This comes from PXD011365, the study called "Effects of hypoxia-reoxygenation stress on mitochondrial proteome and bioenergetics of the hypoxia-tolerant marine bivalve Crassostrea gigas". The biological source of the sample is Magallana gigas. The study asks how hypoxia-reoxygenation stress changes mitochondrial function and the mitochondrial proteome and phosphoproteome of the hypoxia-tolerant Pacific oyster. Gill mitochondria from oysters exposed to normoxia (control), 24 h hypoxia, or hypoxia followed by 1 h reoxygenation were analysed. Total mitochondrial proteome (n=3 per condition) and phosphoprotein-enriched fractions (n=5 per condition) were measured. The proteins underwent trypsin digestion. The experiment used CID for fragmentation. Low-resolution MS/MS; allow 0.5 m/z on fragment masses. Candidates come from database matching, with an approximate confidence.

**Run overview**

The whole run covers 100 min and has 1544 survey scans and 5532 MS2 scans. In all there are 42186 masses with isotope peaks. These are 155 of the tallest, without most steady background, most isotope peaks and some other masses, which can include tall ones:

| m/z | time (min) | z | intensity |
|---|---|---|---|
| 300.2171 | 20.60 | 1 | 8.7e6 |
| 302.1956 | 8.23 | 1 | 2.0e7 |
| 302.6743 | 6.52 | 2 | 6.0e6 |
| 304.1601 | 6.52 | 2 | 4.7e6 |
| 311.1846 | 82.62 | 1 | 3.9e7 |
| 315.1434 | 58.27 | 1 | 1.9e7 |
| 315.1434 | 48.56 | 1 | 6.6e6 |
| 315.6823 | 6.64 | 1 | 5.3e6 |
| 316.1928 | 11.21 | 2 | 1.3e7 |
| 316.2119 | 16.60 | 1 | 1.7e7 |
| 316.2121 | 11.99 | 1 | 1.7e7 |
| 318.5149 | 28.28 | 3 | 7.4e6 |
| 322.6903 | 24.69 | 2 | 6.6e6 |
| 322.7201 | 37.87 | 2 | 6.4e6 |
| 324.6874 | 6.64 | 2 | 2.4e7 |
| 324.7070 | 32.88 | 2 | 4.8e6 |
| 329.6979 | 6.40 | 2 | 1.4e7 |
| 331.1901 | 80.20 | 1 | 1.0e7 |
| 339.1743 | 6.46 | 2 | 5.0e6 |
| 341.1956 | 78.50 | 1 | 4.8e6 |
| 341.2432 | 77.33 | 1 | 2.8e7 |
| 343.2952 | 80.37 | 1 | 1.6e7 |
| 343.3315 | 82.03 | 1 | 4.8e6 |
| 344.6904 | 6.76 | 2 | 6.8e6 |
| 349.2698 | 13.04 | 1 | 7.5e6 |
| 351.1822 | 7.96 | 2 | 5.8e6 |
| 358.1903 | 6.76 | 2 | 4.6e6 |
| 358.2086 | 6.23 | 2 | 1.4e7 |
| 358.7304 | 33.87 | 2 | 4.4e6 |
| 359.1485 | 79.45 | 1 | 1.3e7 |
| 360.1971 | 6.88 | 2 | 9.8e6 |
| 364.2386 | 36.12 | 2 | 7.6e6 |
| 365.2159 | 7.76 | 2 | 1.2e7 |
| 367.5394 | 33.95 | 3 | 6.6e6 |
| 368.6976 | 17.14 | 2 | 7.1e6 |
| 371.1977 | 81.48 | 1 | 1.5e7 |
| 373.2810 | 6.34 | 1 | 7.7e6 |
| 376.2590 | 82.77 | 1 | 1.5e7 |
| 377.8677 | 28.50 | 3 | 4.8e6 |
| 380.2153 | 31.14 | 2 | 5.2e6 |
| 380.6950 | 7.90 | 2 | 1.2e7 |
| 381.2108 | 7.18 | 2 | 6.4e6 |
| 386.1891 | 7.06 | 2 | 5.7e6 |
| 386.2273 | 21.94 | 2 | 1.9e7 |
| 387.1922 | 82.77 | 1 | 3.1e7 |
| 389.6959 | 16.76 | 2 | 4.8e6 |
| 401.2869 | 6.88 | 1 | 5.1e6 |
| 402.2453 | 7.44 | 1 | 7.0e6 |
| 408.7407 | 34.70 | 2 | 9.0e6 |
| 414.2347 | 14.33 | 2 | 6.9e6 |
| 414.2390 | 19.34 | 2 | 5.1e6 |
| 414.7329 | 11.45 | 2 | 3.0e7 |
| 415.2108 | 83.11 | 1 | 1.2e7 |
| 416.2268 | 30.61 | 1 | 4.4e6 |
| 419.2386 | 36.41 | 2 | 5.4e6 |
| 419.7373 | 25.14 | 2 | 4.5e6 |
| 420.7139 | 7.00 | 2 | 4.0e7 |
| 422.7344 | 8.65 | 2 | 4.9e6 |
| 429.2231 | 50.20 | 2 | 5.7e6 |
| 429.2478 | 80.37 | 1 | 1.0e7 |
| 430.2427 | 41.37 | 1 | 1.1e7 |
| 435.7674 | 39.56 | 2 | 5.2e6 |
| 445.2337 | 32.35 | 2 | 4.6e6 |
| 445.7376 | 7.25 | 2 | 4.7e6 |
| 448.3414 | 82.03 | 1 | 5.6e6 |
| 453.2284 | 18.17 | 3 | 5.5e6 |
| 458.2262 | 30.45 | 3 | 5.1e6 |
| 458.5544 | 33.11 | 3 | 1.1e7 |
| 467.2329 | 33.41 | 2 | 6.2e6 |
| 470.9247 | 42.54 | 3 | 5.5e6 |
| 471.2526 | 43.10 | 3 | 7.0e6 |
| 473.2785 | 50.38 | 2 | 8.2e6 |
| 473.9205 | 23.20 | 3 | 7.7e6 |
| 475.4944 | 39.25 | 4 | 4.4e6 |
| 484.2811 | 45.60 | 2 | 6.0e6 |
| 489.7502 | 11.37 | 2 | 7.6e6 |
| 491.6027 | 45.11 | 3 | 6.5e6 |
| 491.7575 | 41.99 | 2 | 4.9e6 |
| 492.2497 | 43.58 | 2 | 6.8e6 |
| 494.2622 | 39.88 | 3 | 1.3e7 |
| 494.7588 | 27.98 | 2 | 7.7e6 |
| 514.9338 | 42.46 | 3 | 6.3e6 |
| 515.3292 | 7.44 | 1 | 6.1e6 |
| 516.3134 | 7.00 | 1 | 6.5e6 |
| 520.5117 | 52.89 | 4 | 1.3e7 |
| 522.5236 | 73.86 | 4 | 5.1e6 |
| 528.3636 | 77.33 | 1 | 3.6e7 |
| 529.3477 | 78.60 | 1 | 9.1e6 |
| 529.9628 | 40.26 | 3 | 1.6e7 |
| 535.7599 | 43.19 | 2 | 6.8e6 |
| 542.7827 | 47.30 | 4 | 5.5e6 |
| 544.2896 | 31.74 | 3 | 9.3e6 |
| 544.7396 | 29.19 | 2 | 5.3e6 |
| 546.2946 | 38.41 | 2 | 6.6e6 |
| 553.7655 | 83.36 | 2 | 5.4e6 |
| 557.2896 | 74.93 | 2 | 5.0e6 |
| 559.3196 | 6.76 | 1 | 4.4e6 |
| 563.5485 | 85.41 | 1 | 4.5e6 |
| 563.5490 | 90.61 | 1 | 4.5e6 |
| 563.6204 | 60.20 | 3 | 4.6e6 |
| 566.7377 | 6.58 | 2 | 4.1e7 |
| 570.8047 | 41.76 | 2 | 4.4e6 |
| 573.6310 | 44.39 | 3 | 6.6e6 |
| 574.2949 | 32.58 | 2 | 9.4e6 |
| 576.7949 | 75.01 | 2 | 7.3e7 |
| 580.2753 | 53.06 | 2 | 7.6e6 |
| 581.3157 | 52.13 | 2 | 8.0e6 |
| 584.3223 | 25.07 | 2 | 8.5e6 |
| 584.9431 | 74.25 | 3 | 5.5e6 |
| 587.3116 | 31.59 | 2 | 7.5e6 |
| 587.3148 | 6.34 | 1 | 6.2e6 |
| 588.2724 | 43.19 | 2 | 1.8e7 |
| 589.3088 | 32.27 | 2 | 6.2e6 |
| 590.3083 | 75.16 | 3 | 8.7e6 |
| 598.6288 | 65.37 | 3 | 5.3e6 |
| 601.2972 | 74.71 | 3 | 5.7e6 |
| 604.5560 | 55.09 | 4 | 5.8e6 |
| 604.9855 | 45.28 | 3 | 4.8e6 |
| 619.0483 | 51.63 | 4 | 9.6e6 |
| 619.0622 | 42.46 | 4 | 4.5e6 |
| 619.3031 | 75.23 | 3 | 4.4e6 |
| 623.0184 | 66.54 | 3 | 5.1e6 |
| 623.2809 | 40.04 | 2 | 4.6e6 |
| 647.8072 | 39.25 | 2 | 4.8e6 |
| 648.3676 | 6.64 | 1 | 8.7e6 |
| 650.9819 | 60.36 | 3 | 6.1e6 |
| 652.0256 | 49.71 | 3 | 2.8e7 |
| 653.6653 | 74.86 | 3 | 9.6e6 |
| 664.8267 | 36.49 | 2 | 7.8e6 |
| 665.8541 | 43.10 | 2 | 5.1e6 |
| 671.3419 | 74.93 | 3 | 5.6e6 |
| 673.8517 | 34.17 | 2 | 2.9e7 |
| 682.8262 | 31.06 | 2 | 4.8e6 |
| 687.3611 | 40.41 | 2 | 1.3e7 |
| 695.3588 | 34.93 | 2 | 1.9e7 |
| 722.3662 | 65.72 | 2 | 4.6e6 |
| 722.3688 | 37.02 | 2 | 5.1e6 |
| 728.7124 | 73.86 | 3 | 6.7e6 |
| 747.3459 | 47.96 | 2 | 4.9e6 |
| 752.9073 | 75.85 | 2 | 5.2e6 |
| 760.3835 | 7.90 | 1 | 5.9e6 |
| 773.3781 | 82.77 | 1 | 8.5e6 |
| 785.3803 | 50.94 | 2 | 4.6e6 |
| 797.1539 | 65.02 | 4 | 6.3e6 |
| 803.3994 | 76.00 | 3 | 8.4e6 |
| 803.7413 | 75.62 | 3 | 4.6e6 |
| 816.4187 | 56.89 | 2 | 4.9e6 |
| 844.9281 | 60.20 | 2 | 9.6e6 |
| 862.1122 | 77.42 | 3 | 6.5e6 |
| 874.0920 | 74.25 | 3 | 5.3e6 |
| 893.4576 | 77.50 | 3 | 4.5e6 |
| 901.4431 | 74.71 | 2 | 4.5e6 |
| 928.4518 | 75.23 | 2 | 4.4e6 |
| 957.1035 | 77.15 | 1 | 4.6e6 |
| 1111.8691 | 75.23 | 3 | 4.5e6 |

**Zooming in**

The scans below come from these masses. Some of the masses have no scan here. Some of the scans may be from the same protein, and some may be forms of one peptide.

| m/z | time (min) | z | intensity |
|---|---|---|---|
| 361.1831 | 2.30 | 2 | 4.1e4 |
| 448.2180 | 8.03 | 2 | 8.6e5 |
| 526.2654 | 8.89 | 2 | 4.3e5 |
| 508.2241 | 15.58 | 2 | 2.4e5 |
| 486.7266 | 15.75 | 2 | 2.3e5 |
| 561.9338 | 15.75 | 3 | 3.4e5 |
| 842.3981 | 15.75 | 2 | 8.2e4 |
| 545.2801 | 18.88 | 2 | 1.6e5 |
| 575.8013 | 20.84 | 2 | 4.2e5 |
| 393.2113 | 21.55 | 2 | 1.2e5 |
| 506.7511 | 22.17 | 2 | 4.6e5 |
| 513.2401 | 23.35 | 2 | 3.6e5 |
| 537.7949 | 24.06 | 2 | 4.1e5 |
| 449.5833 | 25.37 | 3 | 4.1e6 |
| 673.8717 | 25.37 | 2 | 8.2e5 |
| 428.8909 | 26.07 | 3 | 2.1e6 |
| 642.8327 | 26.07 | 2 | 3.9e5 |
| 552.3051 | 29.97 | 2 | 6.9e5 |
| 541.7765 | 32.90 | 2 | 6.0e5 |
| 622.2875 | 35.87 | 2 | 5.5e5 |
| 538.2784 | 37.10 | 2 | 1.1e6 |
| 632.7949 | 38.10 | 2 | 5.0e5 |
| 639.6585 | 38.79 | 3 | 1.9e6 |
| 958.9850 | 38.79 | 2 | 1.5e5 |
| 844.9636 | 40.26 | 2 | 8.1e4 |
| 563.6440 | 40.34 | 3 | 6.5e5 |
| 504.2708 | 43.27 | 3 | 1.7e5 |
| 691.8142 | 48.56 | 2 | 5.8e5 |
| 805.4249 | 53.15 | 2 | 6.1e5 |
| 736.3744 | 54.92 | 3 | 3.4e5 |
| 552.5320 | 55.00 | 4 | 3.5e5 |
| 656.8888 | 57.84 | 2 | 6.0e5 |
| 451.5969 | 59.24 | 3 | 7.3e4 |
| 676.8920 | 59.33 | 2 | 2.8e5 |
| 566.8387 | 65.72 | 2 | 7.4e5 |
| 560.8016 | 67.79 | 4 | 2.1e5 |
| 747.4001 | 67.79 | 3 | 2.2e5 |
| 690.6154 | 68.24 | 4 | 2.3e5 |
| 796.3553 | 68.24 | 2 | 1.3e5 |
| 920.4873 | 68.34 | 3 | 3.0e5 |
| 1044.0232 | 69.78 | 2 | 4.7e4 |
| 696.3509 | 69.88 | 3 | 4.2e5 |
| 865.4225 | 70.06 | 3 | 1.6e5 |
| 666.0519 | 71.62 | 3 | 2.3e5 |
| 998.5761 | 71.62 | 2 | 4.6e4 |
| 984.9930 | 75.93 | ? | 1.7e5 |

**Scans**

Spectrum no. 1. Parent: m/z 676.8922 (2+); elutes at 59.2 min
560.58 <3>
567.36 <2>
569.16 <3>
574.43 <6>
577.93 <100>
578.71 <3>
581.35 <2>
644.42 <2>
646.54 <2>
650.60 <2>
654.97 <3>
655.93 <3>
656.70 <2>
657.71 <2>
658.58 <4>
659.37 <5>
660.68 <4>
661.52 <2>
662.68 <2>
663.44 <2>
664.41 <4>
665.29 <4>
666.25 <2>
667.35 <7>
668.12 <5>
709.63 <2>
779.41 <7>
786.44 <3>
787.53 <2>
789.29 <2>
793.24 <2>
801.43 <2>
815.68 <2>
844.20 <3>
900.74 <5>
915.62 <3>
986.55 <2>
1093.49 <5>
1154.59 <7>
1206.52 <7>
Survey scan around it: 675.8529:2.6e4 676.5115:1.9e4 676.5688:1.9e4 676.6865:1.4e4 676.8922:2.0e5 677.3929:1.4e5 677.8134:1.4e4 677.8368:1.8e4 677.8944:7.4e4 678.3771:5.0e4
Peak labels: y11(2+) (577.93); b12 (1206.52); y11 (1154.59); b8 (779.41); y5 (574.43); b11 (1093.49); y8 (915.62); y7 (786.44); b6 (567.36); y9 (986.55)
Ranked matches: {"VVPAAELVNEAIK": "high"}

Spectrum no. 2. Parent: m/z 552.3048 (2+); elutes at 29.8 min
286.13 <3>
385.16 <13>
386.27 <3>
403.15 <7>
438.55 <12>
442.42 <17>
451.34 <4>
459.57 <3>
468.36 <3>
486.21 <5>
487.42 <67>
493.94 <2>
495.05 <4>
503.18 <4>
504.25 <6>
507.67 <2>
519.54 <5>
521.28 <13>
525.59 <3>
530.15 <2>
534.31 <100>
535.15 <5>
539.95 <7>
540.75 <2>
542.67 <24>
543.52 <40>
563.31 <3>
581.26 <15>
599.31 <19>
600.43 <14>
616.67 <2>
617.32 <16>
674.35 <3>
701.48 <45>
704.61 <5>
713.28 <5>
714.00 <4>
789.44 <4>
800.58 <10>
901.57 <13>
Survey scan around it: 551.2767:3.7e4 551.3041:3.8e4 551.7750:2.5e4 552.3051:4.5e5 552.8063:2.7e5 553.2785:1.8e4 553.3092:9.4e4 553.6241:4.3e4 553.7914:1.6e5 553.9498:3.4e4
Peak labels: y4 (487.42); y6 (701.48); p-H2O(2+) (543.52); b6-H2O (599.31); y8-H2O(2+) (442.42); b6 (617.32); b4-H2O (385.16); y8 (901.57); y7 (800.58); b4 (403.15); b5 (504.25); b5-H2O (486.21); y8(2+) (451.34); b4-H2O M+1 (386.27); b3-H2O (286.13)
Ranked matches: {"TTTVTIPNTR": "high"}

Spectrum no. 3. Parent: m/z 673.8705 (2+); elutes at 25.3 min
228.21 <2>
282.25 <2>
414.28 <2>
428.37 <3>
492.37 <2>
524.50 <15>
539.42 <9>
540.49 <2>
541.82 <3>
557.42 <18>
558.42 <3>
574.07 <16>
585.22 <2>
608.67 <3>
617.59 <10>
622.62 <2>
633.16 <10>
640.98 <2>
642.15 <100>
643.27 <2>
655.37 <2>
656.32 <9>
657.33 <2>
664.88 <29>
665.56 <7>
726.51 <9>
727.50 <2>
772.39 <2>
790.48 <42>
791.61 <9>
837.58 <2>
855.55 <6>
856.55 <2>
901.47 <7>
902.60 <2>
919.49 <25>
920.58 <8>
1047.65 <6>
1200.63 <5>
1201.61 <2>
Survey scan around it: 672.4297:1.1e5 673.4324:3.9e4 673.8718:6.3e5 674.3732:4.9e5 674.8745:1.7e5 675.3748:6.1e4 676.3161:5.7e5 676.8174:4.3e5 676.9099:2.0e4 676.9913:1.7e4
Peak labels: y7 (790.48); p-H2O(2+) (664.88); y8 (919.49); b5 (557.42); y10(2+) (574.07); y9(2+) (524.50); y11(2+) (617.59); b5-H2O (539.42); y7 M+1 (791.61); y8 M+1 (920.58); y8-H2O (901.47); y9 (1047.65); b11 (1200.63); b4 (428.37); b5 M+1 (558.42); y8-H2O M+1 (902.60); b11 M+1 (1201.61); b3-H2O (282.25)
Ranked matches: {"ISVKEPM[+15.9949]QTGIK": "high"}

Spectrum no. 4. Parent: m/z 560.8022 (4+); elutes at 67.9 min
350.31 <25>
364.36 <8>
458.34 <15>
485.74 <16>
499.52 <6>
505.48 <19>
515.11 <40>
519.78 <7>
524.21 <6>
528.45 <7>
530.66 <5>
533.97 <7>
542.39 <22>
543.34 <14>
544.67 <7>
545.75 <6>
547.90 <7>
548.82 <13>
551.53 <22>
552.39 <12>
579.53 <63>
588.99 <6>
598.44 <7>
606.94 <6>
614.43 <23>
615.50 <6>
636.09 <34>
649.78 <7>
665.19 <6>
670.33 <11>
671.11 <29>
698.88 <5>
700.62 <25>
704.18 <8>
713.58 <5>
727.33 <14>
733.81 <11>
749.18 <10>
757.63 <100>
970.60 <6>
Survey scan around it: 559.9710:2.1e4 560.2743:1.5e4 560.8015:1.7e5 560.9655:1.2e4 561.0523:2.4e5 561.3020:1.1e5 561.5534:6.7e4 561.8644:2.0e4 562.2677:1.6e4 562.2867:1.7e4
Peak labels: y14(2+) (757.63); y11(2+) (579.53); y10(2+) (515.11); y12(2+) (636.09); y13(2+) (700.62); b5 (614.43); b9(2+) (542.39); y14(3+) (505.48); b8(2+) (485.74); y9(2+) (458.34); b6 (727.33); b6(2+) (364.36); b8 (970.60); b10(2+) (606.94); b5 M+1 (615.50)
Ranked matches: {"KLEQDINELEIALDAANRGK": "high"}

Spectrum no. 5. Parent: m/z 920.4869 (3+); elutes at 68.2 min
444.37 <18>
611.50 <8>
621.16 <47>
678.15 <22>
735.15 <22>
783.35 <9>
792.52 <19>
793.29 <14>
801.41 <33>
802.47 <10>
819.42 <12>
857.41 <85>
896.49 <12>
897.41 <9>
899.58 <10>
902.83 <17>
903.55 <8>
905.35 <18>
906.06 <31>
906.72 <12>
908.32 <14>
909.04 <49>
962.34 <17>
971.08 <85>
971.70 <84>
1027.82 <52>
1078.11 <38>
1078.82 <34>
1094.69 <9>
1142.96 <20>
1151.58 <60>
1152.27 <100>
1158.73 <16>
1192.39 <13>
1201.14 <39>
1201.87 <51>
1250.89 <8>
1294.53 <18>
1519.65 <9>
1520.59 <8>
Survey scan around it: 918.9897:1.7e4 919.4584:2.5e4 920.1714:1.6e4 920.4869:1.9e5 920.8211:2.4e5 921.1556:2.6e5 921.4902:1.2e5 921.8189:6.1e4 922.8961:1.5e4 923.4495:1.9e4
Peak labels: y15(2+) (857.41); y17(2+) (971.08); y20(2+) (1151.58); y18(2+) (1027.82); y11(2+) (621.16); y21(2+) (1201.14); y19(2+) (1078.11); y7 (801.41); y13(2+) (735.15); y12(2+) (678.15); y14(2+) (792.52); y4 (444.37); y23(2+) (1294.53); y8 (902.83); y17-H2O(2+) (962.34); b21(2+) or b11-H2O (1158.73); y21-H2O(2+) (1192.39); b8 (819.42); y7 M+1 (802.47); b20(2+) (1094.69); b14 (1519.65); b14 M+1 (1520.59); y22(2+) (1250.89)
Ranked matches: {"ATSVVFTLLDEDNNPIQTQTKPVTK": "high"}

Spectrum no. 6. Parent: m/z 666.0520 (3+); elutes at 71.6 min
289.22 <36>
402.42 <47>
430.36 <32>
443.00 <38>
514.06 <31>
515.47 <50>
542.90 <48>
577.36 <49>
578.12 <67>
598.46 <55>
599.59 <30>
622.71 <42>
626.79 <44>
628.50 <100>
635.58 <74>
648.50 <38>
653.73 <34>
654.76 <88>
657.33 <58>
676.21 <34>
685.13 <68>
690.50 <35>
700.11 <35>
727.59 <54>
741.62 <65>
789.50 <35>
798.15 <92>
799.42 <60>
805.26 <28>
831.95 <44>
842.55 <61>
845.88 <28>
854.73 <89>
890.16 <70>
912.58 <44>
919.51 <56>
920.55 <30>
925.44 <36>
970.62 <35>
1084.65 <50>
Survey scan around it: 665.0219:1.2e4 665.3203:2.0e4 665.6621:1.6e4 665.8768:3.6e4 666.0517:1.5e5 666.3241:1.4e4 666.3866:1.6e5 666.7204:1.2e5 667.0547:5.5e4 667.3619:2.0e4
Peak labels: y6 (628.50); b15(2+) (798.15); b16(2+) (854.73); b12(2+) (635.58); b17(2+) (890.16); b13(2+) (685.13); b11(2+) (578.12); b14(2+) (741.62); y8 (842.55); b8 (799.42); b6 (598.46); y7 (727.59); y10 (1084.65); y5 (515.47); y10(2+) (542.90); y4 (402.42); b9 (912.58); b18(2+) (925.44); y3 (289.22); y13(2+) (700.11); y9 (970.62); b10(2+) (514.06); b16-H2O(2+) or b16-NH3(2+) (845.88)
Ranked matches: {"ADIKGLSNINQDVLLLAAK": "high"}

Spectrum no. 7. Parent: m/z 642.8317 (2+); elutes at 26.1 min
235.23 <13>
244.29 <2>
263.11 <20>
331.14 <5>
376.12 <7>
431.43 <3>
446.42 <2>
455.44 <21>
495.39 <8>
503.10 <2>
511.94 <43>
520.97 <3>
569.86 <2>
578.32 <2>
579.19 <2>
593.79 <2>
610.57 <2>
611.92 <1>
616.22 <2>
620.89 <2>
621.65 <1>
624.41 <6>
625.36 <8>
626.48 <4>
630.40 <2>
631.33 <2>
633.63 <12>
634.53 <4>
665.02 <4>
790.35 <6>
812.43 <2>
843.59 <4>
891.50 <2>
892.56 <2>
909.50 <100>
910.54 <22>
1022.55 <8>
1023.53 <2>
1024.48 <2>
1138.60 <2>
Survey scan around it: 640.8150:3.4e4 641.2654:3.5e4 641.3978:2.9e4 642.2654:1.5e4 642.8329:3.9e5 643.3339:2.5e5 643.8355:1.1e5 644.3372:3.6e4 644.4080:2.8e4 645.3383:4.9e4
Peak labels: y8 (909.50); y9(2+) (511.94); y8 M+1 (910.54); y8(2+) or b4-H2O (455.44); b2 (263.11); a2 (235.23); p-H2O(2+) (633.63); y9 (1022.55); y4 (495.39); b3 (376.12); y5 (624.41); b7 (790.35); y8-H2O (891.50); y9 M+1 (1023.53); b10 (1138.60)
Ranked matches: {"YVIPSTEPHNK": "high"}

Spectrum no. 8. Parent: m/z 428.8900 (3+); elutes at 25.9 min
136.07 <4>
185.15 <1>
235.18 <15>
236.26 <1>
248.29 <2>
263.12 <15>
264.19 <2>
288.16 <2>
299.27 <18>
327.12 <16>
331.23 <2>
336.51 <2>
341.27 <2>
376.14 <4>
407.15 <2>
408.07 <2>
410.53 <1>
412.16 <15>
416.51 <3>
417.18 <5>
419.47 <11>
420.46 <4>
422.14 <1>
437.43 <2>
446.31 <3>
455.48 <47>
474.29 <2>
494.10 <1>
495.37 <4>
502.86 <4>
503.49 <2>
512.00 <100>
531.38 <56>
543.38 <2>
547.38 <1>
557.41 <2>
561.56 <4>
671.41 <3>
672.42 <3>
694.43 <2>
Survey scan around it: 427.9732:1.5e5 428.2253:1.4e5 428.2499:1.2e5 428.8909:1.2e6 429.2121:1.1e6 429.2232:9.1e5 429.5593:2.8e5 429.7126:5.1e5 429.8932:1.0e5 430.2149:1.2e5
Same neutral mass as scan 7, at another charge and at about the same time. The peaks in common include scan 7's b2, b3, y4 and y9(2+).
Peak labels: y9(2+) (512.00); y8(2+) (455.48); b2 (263.12); a2 (235.18); b3 (376.14); y4 (495.37)
Ranked matches: {"YVIPSTEPHNK": "high"}

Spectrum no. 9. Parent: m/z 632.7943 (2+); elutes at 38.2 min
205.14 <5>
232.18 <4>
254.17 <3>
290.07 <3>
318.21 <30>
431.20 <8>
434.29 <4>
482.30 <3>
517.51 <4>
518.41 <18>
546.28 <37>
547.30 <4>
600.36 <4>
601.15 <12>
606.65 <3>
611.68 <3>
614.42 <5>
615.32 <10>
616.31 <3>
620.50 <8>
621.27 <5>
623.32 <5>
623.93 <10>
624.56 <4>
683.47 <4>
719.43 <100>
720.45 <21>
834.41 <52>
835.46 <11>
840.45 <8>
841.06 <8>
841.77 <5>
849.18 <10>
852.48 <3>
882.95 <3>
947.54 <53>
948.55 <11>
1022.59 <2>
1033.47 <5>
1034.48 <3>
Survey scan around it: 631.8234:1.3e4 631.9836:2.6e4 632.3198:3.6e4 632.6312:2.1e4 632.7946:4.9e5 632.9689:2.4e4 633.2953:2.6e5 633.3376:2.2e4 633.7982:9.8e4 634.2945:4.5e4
Peak labels: y7 (719.43); y9 (947.54); y8 (834.41); b5 (546.28); b3 (318.21); y7 M+1 (720.45); a5 (518.41); y9 M+1 (948.55); y8 M+1 (835.46); p-H2O(2+) (623.93); a6 (615.32); b4 (431.20); b2 (205.14); b10 (1033.47); y2 (232.18); b5 M+1 (547.30); y4 (434.29); b10 M+1 (1034.48)
Ranked matches: {"M[+15.9949]GLLDPSTSDGR": "high"}

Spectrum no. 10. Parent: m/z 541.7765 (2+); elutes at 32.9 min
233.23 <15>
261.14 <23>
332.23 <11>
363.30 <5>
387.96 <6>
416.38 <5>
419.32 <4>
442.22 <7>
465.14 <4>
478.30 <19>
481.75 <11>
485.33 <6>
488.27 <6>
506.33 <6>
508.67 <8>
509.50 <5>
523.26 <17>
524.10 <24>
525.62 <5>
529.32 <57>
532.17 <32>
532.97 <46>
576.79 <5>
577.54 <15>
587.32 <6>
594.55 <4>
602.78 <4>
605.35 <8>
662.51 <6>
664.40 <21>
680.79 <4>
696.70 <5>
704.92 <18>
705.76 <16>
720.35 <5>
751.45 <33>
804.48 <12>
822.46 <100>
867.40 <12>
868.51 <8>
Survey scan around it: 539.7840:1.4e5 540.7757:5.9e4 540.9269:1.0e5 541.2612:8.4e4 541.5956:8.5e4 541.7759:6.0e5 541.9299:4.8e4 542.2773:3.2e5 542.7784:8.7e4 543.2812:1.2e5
Peak labels: y8 (822.46); p-H2O(2+) (532.97); y7 (751.45); b2 (261.14); y6 (664.40); y4 (478.30); a2 (233.23); y8-H2O (804.48); b3 (332.23); b6 (605.35); b5 (506.33); b6-H2O (587.32); b5-H2O (488.27); y9(2+) (485.33); y3 (363.30); b7 (720.35); b4 (419.32)
Ranked matches: {"LFASSVDTSR": "high"}

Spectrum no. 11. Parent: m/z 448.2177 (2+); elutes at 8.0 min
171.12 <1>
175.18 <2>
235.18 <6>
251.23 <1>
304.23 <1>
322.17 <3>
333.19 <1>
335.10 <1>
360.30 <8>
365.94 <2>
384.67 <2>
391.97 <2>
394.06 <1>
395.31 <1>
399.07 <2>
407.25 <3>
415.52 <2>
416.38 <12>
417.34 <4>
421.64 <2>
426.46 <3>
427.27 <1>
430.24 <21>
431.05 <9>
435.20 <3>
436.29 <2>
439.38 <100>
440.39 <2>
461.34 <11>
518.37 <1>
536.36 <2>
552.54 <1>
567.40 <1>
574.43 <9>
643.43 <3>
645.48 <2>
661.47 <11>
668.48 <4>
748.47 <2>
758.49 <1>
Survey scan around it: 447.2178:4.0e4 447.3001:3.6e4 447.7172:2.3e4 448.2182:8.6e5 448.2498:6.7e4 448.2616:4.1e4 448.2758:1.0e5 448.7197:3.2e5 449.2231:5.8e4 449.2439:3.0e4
Peak labels: p-H2O(2+) (439.38); y4 (461.34); y6 (661.47); y5 (574.43); y3 (360.30); b2 (235.18); y6-H2O (643.43); a4 (407.25); b4 (435.20); b3 (322.17)
Ranked matches: {"M[+15.9949]SSLTGQR": "high"}

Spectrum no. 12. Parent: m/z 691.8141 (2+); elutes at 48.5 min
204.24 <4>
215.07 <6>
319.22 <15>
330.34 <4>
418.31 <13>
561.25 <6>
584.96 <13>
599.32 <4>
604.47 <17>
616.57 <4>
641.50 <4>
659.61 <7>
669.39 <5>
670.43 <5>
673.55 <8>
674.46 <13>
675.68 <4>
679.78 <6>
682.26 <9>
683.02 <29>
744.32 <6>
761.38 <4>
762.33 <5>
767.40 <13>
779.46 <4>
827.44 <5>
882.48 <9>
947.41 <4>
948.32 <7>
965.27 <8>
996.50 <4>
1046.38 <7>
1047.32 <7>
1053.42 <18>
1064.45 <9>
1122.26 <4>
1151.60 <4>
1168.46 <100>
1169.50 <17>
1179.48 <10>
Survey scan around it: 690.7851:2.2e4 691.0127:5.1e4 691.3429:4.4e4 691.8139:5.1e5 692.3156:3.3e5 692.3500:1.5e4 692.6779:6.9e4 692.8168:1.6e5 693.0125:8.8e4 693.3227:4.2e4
Peak labels: y10 (1168.46); p-H2O(2+) (683.02); y9 (1053.42); y10 M+1 (1169.50); y5 (604.47); y3 (319.22); y10(2+) (584.96); y6 (767.40); y4 (418.31); b10 (1179.48); y7 (882.48); b9 (1064.45); b8 (965.27); b9-H2O (1046.38); b8-NH3 (948.32); b2 (215.07); b7-NH3 (762.33); b8-H2O (947.41); y2 (204.24); y8 (996.50); b6-NH3 (599.32); b7-H2O (761.38); y11(2+) (641.50)
Ranked matches: {"TLDGNDYWVDGK": "high"}

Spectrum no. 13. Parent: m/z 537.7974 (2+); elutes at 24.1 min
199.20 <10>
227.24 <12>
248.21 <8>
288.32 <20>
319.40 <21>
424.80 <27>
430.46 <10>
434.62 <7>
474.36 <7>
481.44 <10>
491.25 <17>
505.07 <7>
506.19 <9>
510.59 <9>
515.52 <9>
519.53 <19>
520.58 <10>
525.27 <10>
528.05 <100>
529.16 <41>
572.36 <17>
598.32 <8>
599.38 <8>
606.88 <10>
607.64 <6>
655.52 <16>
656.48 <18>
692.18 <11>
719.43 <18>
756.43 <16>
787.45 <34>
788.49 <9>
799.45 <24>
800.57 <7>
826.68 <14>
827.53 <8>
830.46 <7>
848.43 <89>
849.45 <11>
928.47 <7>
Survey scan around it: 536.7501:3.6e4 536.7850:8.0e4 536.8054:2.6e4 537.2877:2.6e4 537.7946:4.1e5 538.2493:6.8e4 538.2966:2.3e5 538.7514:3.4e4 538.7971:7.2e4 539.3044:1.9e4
Peak labels: y8 (848.43); y8(2+) (424.80); a8 (799.45); y7 (719.43); y6 (572.36); b7 (756.43); b2 (227.24); y8 M+1 (849.45); a2 (199.20); y9(2+) (481.44); y2 (248.21); b9 (928.47); y8-H2O (830.46)
Ranked matches: {"IIEM[+15.9949]GPVATK": "high"}

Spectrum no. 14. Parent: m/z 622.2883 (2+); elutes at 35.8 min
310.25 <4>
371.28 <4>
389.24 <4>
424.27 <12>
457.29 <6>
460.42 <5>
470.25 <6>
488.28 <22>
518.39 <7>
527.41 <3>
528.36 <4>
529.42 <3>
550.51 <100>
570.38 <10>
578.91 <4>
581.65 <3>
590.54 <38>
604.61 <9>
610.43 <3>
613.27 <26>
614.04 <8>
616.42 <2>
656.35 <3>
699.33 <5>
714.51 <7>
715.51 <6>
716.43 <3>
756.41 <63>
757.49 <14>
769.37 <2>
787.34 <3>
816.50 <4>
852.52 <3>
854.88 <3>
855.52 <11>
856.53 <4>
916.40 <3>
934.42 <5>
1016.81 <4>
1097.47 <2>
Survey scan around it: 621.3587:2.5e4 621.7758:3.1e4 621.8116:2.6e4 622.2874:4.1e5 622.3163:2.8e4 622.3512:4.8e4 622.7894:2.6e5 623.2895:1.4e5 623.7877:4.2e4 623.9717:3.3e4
Peak labels: y9(2+) (550.51); y6 (756.41); p-H2O(2+) (613.27); b5 (488.28); y6 M+1 (757.49); y7 (855.52); y4 (570.38); y3 (457.29); b5-H2O (470.25); y5 (699.33); b9 (934.42); y10(2+) (578.91); y2 (310.25); b4 (389.24); b4-H2O (371.28); y7 M+1 (856.53); b8 (787.34); b7-H2O (656.35); b6-H2O (527.41); b9-H2O (916.40); b8-H2O (769.37); b10 (1097.47)
Ranked matches: {"SGPM[+15.9949]VGELM[+15.9949]YK": "high"}

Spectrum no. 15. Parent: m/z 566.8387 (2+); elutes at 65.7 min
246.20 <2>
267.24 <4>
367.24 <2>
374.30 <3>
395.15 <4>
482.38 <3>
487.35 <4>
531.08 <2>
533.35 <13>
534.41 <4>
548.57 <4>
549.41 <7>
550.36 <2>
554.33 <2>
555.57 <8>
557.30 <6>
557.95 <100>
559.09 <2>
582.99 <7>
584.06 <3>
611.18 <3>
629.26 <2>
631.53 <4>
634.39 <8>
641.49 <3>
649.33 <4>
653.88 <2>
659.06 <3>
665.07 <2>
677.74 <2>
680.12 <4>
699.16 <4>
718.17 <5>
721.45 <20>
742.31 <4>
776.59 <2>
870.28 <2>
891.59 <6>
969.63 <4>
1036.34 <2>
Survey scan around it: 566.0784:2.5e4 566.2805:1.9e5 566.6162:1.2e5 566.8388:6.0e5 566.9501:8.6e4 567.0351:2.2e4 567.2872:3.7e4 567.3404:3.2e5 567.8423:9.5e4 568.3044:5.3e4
Peak labels: p-H2O(2+) (557.95); y6 (721.45); y5 (634.39); y8 (891.59); y4 (487.35); b9-NH3 (969.63); b4-NH3 (395.15); b5-NH3 (482.38); y3 (374.30); y2 (246.20)
Ranked matches: {"QLGLSFLQVK": "high"}

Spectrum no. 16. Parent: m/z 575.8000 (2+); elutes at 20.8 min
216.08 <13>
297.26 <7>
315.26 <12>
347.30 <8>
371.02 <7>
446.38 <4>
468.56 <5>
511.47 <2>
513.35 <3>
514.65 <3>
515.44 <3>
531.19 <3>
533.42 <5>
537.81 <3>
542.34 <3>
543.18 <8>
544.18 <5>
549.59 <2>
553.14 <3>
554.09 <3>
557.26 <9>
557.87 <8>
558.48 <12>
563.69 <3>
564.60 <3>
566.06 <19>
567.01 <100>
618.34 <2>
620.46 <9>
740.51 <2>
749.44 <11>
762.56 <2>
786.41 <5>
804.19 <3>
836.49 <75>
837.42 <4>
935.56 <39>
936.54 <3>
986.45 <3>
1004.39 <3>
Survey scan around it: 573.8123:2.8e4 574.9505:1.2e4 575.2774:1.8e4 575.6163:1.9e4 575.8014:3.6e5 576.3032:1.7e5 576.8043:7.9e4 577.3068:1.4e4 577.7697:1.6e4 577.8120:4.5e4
Peak labels: p-H2O(2+) (567.01); y8 (836.49); y9 (935.56); b2 (216.08); b3 (315.26); y7 (749.44); y6 (620.46); y3 (347.30); b3-H2O (297.26); y5 (533.42); b8-H2O (786.41); y4 (446.38); y8 M+1 (837.42); b5 (531.19); b5-H2O (513.35); b10-H2O (986.45); y9 M+1 (936.54); b6 (618.34)
Ranked matches: {"NTVSESSVTVK": "high"}

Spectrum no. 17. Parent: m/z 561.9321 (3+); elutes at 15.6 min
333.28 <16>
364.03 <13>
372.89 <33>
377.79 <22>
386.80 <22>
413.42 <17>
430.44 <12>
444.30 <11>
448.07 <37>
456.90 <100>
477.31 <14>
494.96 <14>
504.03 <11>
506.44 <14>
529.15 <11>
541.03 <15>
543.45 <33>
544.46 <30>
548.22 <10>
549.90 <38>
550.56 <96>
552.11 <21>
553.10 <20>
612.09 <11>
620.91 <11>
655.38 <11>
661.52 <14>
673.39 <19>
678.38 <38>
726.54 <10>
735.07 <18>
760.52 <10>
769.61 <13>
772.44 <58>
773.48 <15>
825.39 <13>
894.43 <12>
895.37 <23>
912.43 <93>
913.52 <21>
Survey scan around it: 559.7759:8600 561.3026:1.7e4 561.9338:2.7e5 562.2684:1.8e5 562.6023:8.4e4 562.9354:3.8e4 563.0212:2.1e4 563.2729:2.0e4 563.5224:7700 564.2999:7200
Peak labels: y8(2+) (456.90); y8 (912.43); b7 (772.44); y6 (678.38); y8-NH3 (895.37); b7-H2O(2+) (377.79); b7(2+) (386.80); y8 M+1 (913.52); b6 (673.39); y13(2+) (735.07); y7(2+) (413.42); b7 M+1 (773.48); y4 (477.31); b12(2+) (661.52); b9-H2O(2+) (494.96); y9(2+) (506.44); b14(2+) (769.61); y7 (825.39); b8(2+) (430.44); y8-H2O (894.43); b9(2+) (504.03); y11(2+) (620.91); b4 (444.30); b6-H2O (655.38); b14-H2O(2+) (760.52)
Ranked matches: {"SKIDQTVSM[+15.9949]NSNSEK": "high"}

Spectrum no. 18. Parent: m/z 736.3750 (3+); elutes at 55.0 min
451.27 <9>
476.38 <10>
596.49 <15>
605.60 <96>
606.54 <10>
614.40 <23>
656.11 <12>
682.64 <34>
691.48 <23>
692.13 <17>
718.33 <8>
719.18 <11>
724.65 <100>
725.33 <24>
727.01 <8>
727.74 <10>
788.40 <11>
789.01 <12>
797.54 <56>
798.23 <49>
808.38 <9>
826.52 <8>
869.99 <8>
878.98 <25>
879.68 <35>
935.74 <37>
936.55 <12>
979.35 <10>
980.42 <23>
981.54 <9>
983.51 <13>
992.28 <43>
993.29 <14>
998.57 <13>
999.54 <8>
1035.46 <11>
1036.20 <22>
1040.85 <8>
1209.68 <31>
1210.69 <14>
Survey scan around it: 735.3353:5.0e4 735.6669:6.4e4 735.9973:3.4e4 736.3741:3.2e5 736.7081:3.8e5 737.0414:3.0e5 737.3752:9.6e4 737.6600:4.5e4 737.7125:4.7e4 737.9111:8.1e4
Peak labels: b13-H2O(2+) (724.65); y10(2+) (605.60); y14(2+) (797.54); y17(2+) (992.28); y16(2+) (935.74); y10 (1209.68); y15(2+) (878.98); y12(2+) (691.48); b5 (614.40); y10-H2O(2+) or b5-H2O (596.49); y10 M+1 (1210.69); y8 (983.51); b9 (998.57); y11(2+) (656.11); y14-H2O(2+) (788.40); y18(2+) (1035.46); y4 (476.38); b7-H2O (808.38); b4 (451.27); b7 (826.52); b9 M+1 (999.54); y15-H2O(2+) (869.99)
Ranked matches: {"HSILYPDATPEQIHELTSR": "high"}

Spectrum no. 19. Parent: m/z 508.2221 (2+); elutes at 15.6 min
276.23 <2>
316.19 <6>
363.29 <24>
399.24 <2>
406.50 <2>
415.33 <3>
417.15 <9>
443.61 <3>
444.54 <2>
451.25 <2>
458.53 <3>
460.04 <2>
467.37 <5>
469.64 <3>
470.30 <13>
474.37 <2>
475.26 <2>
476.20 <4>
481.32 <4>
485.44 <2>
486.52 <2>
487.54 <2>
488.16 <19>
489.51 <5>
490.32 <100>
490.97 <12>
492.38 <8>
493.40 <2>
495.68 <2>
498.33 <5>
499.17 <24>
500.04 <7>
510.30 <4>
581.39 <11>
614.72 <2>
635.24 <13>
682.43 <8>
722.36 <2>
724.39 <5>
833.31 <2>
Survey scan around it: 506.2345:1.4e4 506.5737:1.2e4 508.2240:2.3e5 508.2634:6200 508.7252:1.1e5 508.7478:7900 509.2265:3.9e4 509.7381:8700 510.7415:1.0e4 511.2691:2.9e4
Peak labels: p-H2O(2+) (499.17); y3 (363.29); b5-H2O (488.16); b6-H2O (635.24); y5 (581.39); b4-H2O (417.15); y4-H2O (492.38); y6 (682.43); b3-H2O (316.19); y4 (510.30); y7(2+) (415.33); y2 (276.23); b7-H2O (722.36)
Ranked matches: {"EGM[+15.9949]TAFSEK": "high"}

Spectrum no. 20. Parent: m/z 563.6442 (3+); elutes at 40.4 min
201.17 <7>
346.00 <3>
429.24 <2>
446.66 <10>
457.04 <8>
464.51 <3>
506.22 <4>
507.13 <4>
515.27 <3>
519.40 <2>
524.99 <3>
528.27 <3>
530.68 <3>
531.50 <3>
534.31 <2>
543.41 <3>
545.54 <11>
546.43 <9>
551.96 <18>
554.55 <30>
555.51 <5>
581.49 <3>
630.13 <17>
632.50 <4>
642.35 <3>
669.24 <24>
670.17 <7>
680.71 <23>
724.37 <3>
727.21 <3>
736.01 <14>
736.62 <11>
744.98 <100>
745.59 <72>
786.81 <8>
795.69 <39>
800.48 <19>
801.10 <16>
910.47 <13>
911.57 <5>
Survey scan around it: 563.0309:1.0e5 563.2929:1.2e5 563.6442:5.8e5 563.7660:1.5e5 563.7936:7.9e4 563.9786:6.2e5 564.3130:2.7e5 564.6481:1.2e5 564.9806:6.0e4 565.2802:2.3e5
Peak labels: y15(2+) (744.98); y16(2+) (795.69); y14(2+) (680.71); y13(2+) (630.13); y15-H2O(2+) (736.01); y16-H2O(2+) or y16-NH3(2+) (786.81); b2 (201.17); y7 (642.35); b10-H2O(2+) (515.27); y4 (429.24)
Ranked matches: {"VTETPVTATFGGVPGKK": "high"}

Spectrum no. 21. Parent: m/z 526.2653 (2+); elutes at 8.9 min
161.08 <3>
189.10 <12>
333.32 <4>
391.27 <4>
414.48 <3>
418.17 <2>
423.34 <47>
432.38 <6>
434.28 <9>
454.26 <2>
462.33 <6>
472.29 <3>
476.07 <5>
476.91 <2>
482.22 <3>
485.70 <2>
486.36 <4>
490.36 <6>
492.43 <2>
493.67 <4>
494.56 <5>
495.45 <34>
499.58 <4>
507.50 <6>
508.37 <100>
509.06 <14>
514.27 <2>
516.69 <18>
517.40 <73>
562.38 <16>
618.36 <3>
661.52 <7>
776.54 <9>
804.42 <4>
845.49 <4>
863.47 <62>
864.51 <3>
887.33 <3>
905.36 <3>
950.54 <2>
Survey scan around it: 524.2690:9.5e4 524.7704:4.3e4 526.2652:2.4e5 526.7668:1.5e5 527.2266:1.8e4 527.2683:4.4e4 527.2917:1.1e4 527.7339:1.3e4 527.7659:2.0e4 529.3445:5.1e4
Peak labels: p-H2O(2+) (517.40); y8 (863.47); y8-H2O(2+) (423.34); y5 (562.38); b2 (189.10); y7 (776.54); y4 (434.28); y6 (661.52); y8(2+) (432.38); b5 (490.36); a5 (462.33); y9(2+) (476.07); y3 (333.32); y8-H2O (845.49); b4 (391.27); y8 M+1 (864.51); b5-H2O (472.29); b6 (618.36); y9 (950.54)
Ranked matches: {"TSSDVQTSVK": "high"}

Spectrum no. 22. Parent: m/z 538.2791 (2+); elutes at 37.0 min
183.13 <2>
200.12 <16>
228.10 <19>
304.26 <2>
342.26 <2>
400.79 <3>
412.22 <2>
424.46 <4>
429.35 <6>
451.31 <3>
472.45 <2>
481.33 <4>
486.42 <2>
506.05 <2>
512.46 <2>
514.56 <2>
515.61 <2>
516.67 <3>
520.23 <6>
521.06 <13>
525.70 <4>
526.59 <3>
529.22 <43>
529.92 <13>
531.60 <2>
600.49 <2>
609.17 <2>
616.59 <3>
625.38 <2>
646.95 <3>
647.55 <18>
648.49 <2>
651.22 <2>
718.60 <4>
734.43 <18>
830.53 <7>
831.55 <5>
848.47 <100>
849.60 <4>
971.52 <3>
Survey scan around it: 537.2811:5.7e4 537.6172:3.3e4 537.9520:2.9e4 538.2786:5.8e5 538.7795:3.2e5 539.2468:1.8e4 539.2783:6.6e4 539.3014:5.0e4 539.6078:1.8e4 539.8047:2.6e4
Peak labels: y7 (848.47); p-H2O(2+) (529.22); b2 (228.10); y6 (734.43); y5 (647.55); a2 (200.12); y7-H2O (830.53); b4 (429.35); y7 M+1 (849.60); y8(2+) (481.33); y3 (451.31); y2 (304.26); b3 (342.26); b6 (625.38); b4-NH3 (412.22); y5 M+1 (648.49)
Ranked matches: {"NINSPVFER": "high"}

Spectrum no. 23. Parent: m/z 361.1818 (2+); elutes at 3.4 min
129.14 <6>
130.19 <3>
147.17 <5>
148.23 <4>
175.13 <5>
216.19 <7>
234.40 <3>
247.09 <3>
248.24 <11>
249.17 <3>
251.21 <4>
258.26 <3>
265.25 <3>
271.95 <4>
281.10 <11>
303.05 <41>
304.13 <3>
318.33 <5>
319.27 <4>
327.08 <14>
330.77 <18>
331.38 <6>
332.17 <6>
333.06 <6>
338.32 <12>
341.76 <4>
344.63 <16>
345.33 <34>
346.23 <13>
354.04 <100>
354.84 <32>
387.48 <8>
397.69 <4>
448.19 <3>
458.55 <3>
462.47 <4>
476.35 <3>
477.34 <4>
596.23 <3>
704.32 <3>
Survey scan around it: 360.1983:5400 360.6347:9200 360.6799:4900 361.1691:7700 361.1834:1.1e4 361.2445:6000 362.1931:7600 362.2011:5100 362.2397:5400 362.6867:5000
Peak labels: no assignments
Ranked matches: unidentified

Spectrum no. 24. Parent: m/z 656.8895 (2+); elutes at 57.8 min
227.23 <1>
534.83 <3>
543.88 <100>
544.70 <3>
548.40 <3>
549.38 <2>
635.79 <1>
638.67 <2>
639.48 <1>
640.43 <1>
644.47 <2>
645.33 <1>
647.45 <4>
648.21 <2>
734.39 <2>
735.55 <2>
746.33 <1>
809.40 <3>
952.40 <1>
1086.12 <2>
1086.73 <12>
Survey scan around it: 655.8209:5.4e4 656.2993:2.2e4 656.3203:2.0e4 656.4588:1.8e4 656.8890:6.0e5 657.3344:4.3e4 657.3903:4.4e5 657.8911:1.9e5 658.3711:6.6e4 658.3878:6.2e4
Peak labels: y10(2+) (543.88); y10 (1086.73); y10-H2O(2+) (534.83); b9 (952.40)
Ranked matches: {"LIPETGDLILTK": "low"}

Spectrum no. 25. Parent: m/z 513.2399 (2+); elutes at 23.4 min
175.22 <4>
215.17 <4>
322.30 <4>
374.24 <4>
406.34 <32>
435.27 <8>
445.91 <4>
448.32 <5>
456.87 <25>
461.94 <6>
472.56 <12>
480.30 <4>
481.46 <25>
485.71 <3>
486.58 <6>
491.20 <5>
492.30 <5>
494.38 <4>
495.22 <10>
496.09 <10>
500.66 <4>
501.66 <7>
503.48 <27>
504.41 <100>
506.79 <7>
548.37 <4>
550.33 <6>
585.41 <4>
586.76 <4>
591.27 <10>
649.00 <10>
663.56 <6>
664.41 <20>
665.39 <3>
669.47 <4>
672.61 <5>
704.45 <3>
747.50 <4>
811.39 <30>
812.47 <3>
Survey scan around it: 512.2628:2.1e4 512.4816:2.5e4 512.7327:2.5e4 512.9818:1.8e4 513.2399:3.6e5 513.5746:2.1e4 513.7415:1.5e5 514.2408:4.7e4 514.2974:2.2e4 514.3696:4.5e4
Peak labels: p-H2O(2+) (504.41); y6(2+) (406.34); y6 (811.39); y7(2+) (456.87); y5 (664.41); b5 (591.27); y3 (435.27); y4 (550.33); y2 (322.30); y1 (175.22); b2 (215.17); y6 M+1 (812.47); b6 (704.45); y5 M+1 (665.39)
Ranked matches: {"LTM[+15.9949]NDLM[+15.9949]R": "high"}

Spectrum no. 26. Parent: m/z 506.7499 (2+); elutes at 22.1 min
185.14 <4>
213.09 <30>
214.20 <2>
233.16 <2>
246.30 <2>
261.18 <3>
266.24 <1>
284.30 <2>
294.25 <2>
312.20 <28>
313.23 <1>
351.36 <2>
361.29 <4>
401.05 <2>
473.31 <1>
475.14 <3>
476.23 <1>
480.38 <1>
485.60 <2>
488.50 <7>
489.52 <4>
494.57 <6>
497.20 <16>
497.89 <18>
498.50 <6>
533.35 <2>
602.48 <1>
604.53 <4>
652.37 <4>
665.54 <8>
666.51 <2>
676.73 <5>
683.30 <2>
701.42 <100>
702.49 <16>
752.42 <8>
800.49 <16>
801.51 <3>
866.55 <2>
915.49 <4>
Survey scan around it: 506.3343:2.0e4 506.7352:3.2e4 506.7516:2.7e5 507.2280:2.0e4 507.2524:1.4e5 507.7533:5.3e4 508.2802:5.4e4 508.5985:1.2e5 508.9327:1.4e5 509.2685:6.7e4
Peak labels: y7 (701.42); b2 (213.09); b3 (312.20); p-H2O(2+) (497.89); y8 (800.49); y7 M+1 (702.49); y9 (915.49); a2 (185.14); b7 (652.37); y3 (361.29); y8 M+1 (801.51); y5 (533.35); b9 (866.55); b3-H2O (294.25)
Ranked matches: {"PDVPAGDVDK": "high"}

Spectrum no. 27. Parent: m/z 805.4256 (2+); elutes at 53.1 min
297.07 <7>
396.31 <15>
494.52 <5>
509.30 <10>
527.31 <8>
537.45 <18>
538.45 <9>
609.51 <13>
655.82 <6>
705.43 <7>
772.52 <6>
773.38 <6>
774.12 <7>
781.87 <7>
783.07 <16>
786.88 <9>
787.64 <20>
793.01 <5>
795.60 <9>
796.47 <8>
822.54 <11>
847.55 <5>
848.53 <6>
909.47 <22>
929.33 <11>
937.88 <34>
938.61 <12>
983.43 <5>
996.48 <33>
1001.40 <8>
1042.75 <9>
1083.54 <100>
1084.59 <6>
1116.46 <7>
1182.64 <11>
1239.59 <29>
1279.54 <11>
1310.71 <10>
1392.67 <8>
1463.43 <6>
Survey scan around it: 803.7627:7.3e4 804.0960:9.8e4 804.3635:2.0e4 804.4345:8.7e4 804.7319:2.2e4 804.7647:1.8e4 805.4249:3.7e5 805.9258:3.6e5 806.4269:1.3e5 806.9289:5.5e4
Peak labels: y10 (1083.54); y9 (996.48); y12 (1239.59); y8 (909.47); y5 (609.51); y7 (822.54); y11 (1182.64); b13 (1279.54); b6-H2O (509.30); y13 (1310.71); b6 (527.31); b11 (1001.40); b12 (1116.46); y14(2+) (705.43); y10 M+1 (1084.59); y13(2+) (655.82); b11-H2O (983.43)
Ranked matches: {"ISVAGVSSSNVDYLAK": "high"}

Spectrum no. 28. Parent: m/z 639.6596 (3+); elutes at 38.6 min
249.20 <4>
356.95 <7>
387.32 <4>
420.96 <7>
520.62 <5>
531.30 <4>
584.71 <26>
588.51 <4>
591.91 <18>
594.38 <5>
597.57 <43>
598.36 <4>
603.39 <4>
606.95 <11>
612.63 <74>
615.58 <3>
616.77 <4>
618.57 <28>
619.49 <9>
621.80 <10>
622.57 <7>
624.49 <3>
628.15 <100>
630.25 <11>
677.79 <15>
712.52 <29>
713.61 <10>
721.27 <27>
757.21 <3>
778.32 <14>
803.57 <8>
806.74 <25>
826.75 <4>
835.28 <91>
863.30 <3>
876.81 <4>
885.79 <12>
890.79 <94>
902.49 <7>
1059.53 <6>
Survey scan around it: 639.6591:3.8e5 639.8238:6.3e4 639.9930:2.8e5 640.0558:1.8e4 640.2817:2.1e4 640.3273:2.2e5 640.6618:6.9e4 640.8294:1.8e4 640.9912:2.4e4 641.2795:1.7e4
Peak labels: y15(2+) (835.28); y6 (712.52); y12(2+) (721.27); y10(2+) or y16-H2O(3+) (584.71); y14(2+) (806.74); y11(2+) (677.79); y13(2+) (778.32); y16(2+) (885.79); y6 M+1 (713.61); y6(2+) (356.95); y7(2+) (420.96); b10-H2O (1059.53); b11-H2O(2+) (594.38); y9(2+) (520.62); b2 (249.20); b11(2+) (603.39); y3 (387.32); y5 (615.58)
Ranked matches: {"M[+15.9949]TGGNSWQQAKPVEIVR": "high"}

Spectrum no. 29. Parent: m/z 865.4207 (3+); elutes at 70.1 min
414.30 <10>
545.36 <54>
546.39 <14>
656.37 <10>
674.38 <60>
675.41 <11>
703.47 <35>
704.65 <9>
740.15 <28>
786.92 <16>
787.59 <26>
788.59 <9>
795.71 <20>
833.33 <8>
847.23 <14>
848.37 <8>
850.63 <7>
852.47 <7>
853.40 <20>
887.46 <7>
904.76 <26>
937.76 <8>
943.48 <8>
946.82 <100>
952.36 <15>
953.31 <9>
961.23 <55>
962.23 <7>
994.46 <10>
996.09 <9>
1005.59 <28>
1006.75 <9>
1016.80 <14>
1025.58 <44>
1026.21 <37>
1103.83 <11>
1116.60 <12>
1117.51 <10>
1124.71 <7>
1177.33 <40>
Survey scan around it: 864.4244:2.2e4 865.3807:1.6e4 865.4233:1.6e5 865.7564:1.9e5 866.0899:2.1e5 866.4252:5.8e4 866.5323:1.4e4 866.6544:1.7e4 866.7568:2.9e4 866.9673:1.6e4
Peak labels: y18(2+) (946.82); y6 (674.38); b18(2+) (961.23); y5 (545.36); b19(2+) (1025.58); y22(2+) (1177.33); b6 (703.47); y9 (1005.59); y13(2+) (740.15); y7 (787.59); b17(2+) (904.76); b15(2+) (795.71); y5 M+1 (546.39); b19-H2O(2+) (1016.80); b11 (1116.60); y21(2+) (1103.83); y6 M+1 (675.41); b11 M+1 (1117.51); y7 M+1 (788.59); y9 M+1 (1006.75); b6 M+1 (704.65); y19(2+) (996.09); b21(2+) (1124.71)
Ranked matches: {"LQFSKVPGSGDPDNFFAIEPTN[+0.9840]GR": "fairly high"}

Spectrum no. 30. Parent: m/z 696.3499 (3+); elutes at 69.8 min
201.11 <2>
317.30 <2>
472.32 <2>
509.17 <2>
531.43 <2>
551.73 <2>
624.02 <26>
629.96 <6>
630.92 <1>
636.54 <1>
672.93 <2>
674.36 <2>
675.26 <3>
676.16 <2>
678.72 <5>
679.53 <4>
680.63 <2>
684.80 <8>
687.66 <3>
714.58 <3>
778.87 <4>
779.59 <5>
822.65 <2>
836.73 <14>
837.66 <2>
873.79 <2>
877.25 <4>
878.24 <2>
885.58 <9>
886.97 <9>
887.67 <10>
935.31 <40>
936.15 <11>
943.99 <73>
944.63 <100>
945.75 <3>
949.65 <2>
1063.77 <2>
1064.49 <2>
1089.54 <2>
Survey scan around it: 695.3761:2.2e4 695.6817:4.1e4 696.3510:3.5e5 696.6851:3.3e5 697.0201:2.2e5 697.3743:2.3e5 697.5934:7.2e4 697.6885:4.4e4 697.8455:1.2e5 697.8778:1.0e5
Peak labels: y19(2+) (943.99); y19-H2O(2+) or y19-NH3(2+) (935.31); y19-H2O(3+) or y19-NH3(3+) (624.02); y17(2+) (836.73); b18(2+) (885.58); y18(2+) (886.97); y19(3+) (629.96); y14(2+) (678.72); y16(2+) (778.87); y15(2+) (714.58); y3 (317.30); b2 (201.11)
Ranked matches: {"SINTDEAAALGAVYHAADLGK": "fairly high"}

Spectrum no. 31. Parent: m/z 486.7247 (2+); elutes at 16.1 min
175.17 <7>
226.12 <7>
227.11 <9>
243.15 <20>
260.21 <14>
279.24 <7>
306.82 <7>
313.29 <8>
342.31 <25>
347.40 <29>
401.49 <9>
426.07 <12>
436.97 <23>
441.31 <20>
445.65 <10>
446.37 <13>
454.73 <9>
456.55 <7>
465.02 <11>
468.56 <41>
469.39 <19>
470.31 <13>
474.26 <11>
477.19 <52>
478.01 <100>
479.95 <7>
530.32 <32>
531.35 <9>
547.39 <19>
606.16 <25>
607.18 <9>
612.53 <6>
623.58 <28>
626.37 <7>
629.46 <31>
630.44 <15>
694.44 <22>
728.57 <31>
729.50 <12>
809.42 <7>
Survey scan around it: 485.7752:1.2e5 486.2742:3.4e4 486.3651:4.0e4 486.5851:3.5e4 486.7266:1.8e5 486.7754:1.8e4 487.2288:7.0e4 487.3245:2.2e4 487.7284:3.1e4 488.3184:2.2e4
Peak labels: p-H2O(2+) (478.01); y5-NH3 (530.32); y3 (347.40); y6 (694.44); y5 (547.39); y4 (446.37); b3 (426.07); y5-NH3 M+1 (531.35); y1 (175.17); y7 (809.42); b5 (626.37); b2 (279.24)
Ranked matches: {"YDM[+15.9949]TVTAR": "high"}

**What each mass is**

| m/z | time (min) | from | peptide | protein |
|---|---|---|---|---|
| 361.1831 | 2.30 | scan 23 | not assigned | - |
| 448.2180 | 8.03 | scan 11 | M[+15.9949]SSLTGQR | Glycerol-3-phosphate dehydrogenase (A0A8W8L148) |
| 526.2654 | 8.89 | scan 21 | TSSDVQTSVK | SCO-spondin (K1RAN3) |
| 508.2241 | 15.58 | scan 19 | EGM[+15.9949]TAFSEK | Enoyl-CoA hydratase, mitochondrial (A0A8W8ICD2) |
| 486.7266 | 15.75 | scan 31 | YDM[+15.9949]TVTAR | Cadherin domain-containing protein (A0A8W8LX26) |
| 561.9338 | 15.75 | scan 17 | SKIDQTVSM[+15.9949]NSNSEK | EGF-like domain-containing protein (A0A8W8MS51) |
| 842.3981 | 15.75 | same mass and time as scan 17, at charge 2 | SKIDQTVSM[+15.9949]NSNSEK | EGF-like domain-containing protein (A0A8W8MS51) |
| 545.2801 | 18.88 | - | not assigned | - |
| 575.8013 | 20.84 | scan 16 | NTVSESSVTVK | a variant or close relative of EGF-like domain-containing protein (A0A8W8MS51) |
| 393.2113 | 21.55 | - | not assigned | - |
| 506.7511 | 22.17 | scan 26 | PDVPAGDVDK | Cytochrome c domain-containing protein (A0A8W8MEF6) |
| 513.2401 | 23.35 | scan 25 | LTM[+15.9949]NDLM[+15.9949]R | Calcium-binding mitochondrial carrier protein Aralar1 (K1QSK4) |
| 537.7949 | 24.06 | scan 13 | IIEM[+15.9949]GPVATK | Ankyrin-2 (K1Q086) |
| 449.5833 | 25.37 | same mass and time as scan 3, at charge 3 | ISVKEPM[+15.9949]QTGIK | ATP synthase subunit alpha (K1R6Z7) |
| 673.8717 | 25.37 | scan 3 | ISVKEPM[+15.9949]QTGIK | ATP synthase subunit alpha (K1R6Z7) |
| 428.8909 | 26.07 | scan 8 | YVIPSTEPHNK | EGF-like domain-containing protein (A0A8W8MS51) |
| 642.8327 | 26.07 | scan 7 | YVIPSTEPHNK | EGF-like domain-containing protein (A0A8W8MS51) |
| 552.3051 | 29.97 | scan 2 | TTTVTIPNTR | a variant or close relative of Cadherin domain-containing protein (A0A8W8I323) |
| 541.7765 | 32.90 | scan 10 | LFASSVDTSR | Calcium-binding mitochondrial carrier protein Aralar1 (K1QSK4) |
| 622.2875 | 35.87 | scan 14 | SGPM[+15.9949]VGELM[+15.9949]YK | Calcium-binding mitochondrial carrier protein Aralar1 (K1QSK4) |
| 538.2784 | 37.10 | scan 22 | NINSPVFER | Cadherin domain-containing protein (A0A8W8I323) |
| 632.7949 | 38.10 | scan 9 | M[+15.9949]GLLDPSTSDGR | Glycerol-3-phosphate dehydrogenase (A0A8W8L148) |
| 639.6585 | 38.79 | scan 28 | M[+15.9949]TGGNSWQQAKPVEIVR | Uncharacterized protein yfeX (K1RBF6) |
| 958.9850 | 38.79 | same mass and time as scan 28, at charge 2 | M[+15.9949]TGGNSWQQAKPVEIVR | Uncharacterized protein yfeX (K1RBF6) |
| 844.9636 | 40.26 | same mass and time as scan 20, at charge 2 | VTETPVTATFGGVPGKK | SCO-spondin (K1RAN3) |
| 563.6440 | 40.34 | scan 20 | VTETPVTATFGGVPGKK | SCO-spondin (K1RAN3) |
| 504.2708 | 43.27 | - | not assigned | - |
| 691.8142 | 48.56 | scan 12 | TLDGNDYWVDGK | Zonadhesin (K1QWY3) |
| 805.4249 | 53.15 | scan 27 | ISVAGVSSSNVDYLAK | Aspartate aminotransferase (A0A8W8JXT7) |
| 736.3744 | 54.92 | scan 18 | HSILYPDATPEQIHELTSR | Zonadhesin (K1QWY3) |
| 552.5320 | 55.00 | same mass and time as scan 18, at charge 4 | HSILYPDATPEQIHELTSR | Zonadhesin (K1QWY3) |
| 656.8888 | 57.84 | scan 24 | LIPETGDLILTK (uncertain) | Cadherin domain-containing protein (A0A8W8LX26), if the peptide is right |
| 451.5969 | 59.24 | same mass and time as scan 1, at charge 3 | VVPAAELVNEAIK | Enoyl-CoA hydratase, mitochondrial (A0A8W8ICD2) |
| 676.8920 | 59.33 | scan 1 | VVPAAELVNEAIK | Enoyl-CoA hydratase, mitochondrial (A0A8W8ICD2) |
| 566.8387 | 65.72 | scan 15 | QLGLSFLQVK | Cadherin domain-containing protein (A0A8W8I323) |
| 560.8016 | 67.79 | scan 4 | KLEQDINELEIALDAANRGK | Paramyosin (A0A8W8M4N2) |
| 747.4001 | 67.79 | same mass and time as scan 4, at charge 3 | KLEQDINELEIALDAANRGK | Paramyosin (A0A8W8M4N2) |
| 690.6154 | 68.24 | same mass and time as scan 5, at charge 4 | ATSVVFTLLDEDNNPIQTQTKPVTK | SCO-spondin (K1RAN3) |
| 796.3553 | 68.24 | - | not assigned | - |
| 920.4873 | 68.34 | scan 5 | ATSVVFTLLDEDNNPIQTQTKPVTK | SCO-spondin (K1RAN3) |
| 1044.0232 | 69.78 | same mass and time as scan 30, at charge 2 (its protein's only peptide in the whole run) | SINTDEAAALGAVYHAADLGK | Hypoxia up-regulated protein 1 (K1QBF7) (rests on one peptide) |
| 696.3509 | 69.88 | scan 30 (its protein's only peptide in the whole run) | SINTDEAAALGAVYHAADLGK | Hypoxia up-regulated protein 1 (K1QBF7) (rests on one peptide) |
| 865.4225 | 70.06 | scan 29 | LQFSKVPGSGDPDNFFAIEPTN[+0.9840]GR | Cadherin domain-containing protein (A0A8W8LX26) |
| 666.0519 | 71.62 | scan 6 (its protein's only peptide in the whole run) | ADIKGLSNINQDVLLLAAK | Acetyltransferase component of pyruvate dehydrogenase complex (A0A8W8MV80) (rests on one peptide) |
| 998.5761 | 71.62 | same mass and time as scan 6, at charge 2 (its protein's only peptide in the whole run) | ADIKGLSNINQDVLLLAAK | Acetyltransferase component of pyruvate dehydrogenase complex (A0A8W8MV80) (rests on one peptide) |
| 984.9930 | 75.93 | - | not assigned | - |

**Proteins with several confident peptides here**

- Scans 1 and 19: 2 peptides of Enoyl-CoA hydratase, mitochondrial (A0A8W8ICD2, Magallana gigas). These scans cover residues 218-230 and 280-288 of its 296 residues.
- Scans 2, 15 and 22: 3 peptides of Cadherin domain-containing protein (A0A8W8I323, Magallana gigas) or of its close relatives.
- Scans 5, 20 and 21: 3 peptides of SCO-spondin (CGI_10022621, K1RAN3, Magallana gigas). These scans cover residues 624-665 and 809-818 of its 3008 residues.
- Scans 7, 8, 16 and 17: 3 peptides of EGF-like domain-containing protein (A0A8W8MS51, Magallana gigas) or of its close relatives.
- Scans 9 and 11: 2 peptides of Glycerol-3-phosphate dehydrogenase (A0A8W8L148, Magallana gigas). These scans cover residues 324-335 and 508-515 of its 743 residues.
- Scans 10, 14 and 25: 3 peptides of Calcium-binding mitochondrial carrier protein Aralar1 (CGI_10018434, K1QSK4, Magallana gigas). These scans cover residues 505-514, 809-819 and 856-863 of its 1114 residues.
- Scans 12 and 18: 2 peptides of Zonadhesin (CGI_10017538, K1QWY3, Magallana gigas). These scans cover residues 440-451 and 1382-1400 of its 2719 residues.
- Scans 29 and 31: 2 peptides of Cadherin domain-containing protein (A0A8W8LX26, Magallana gigas). These scans cover residues 571-578 and 1179-1202 of its 1865 residues. Scan 24 may belong here too.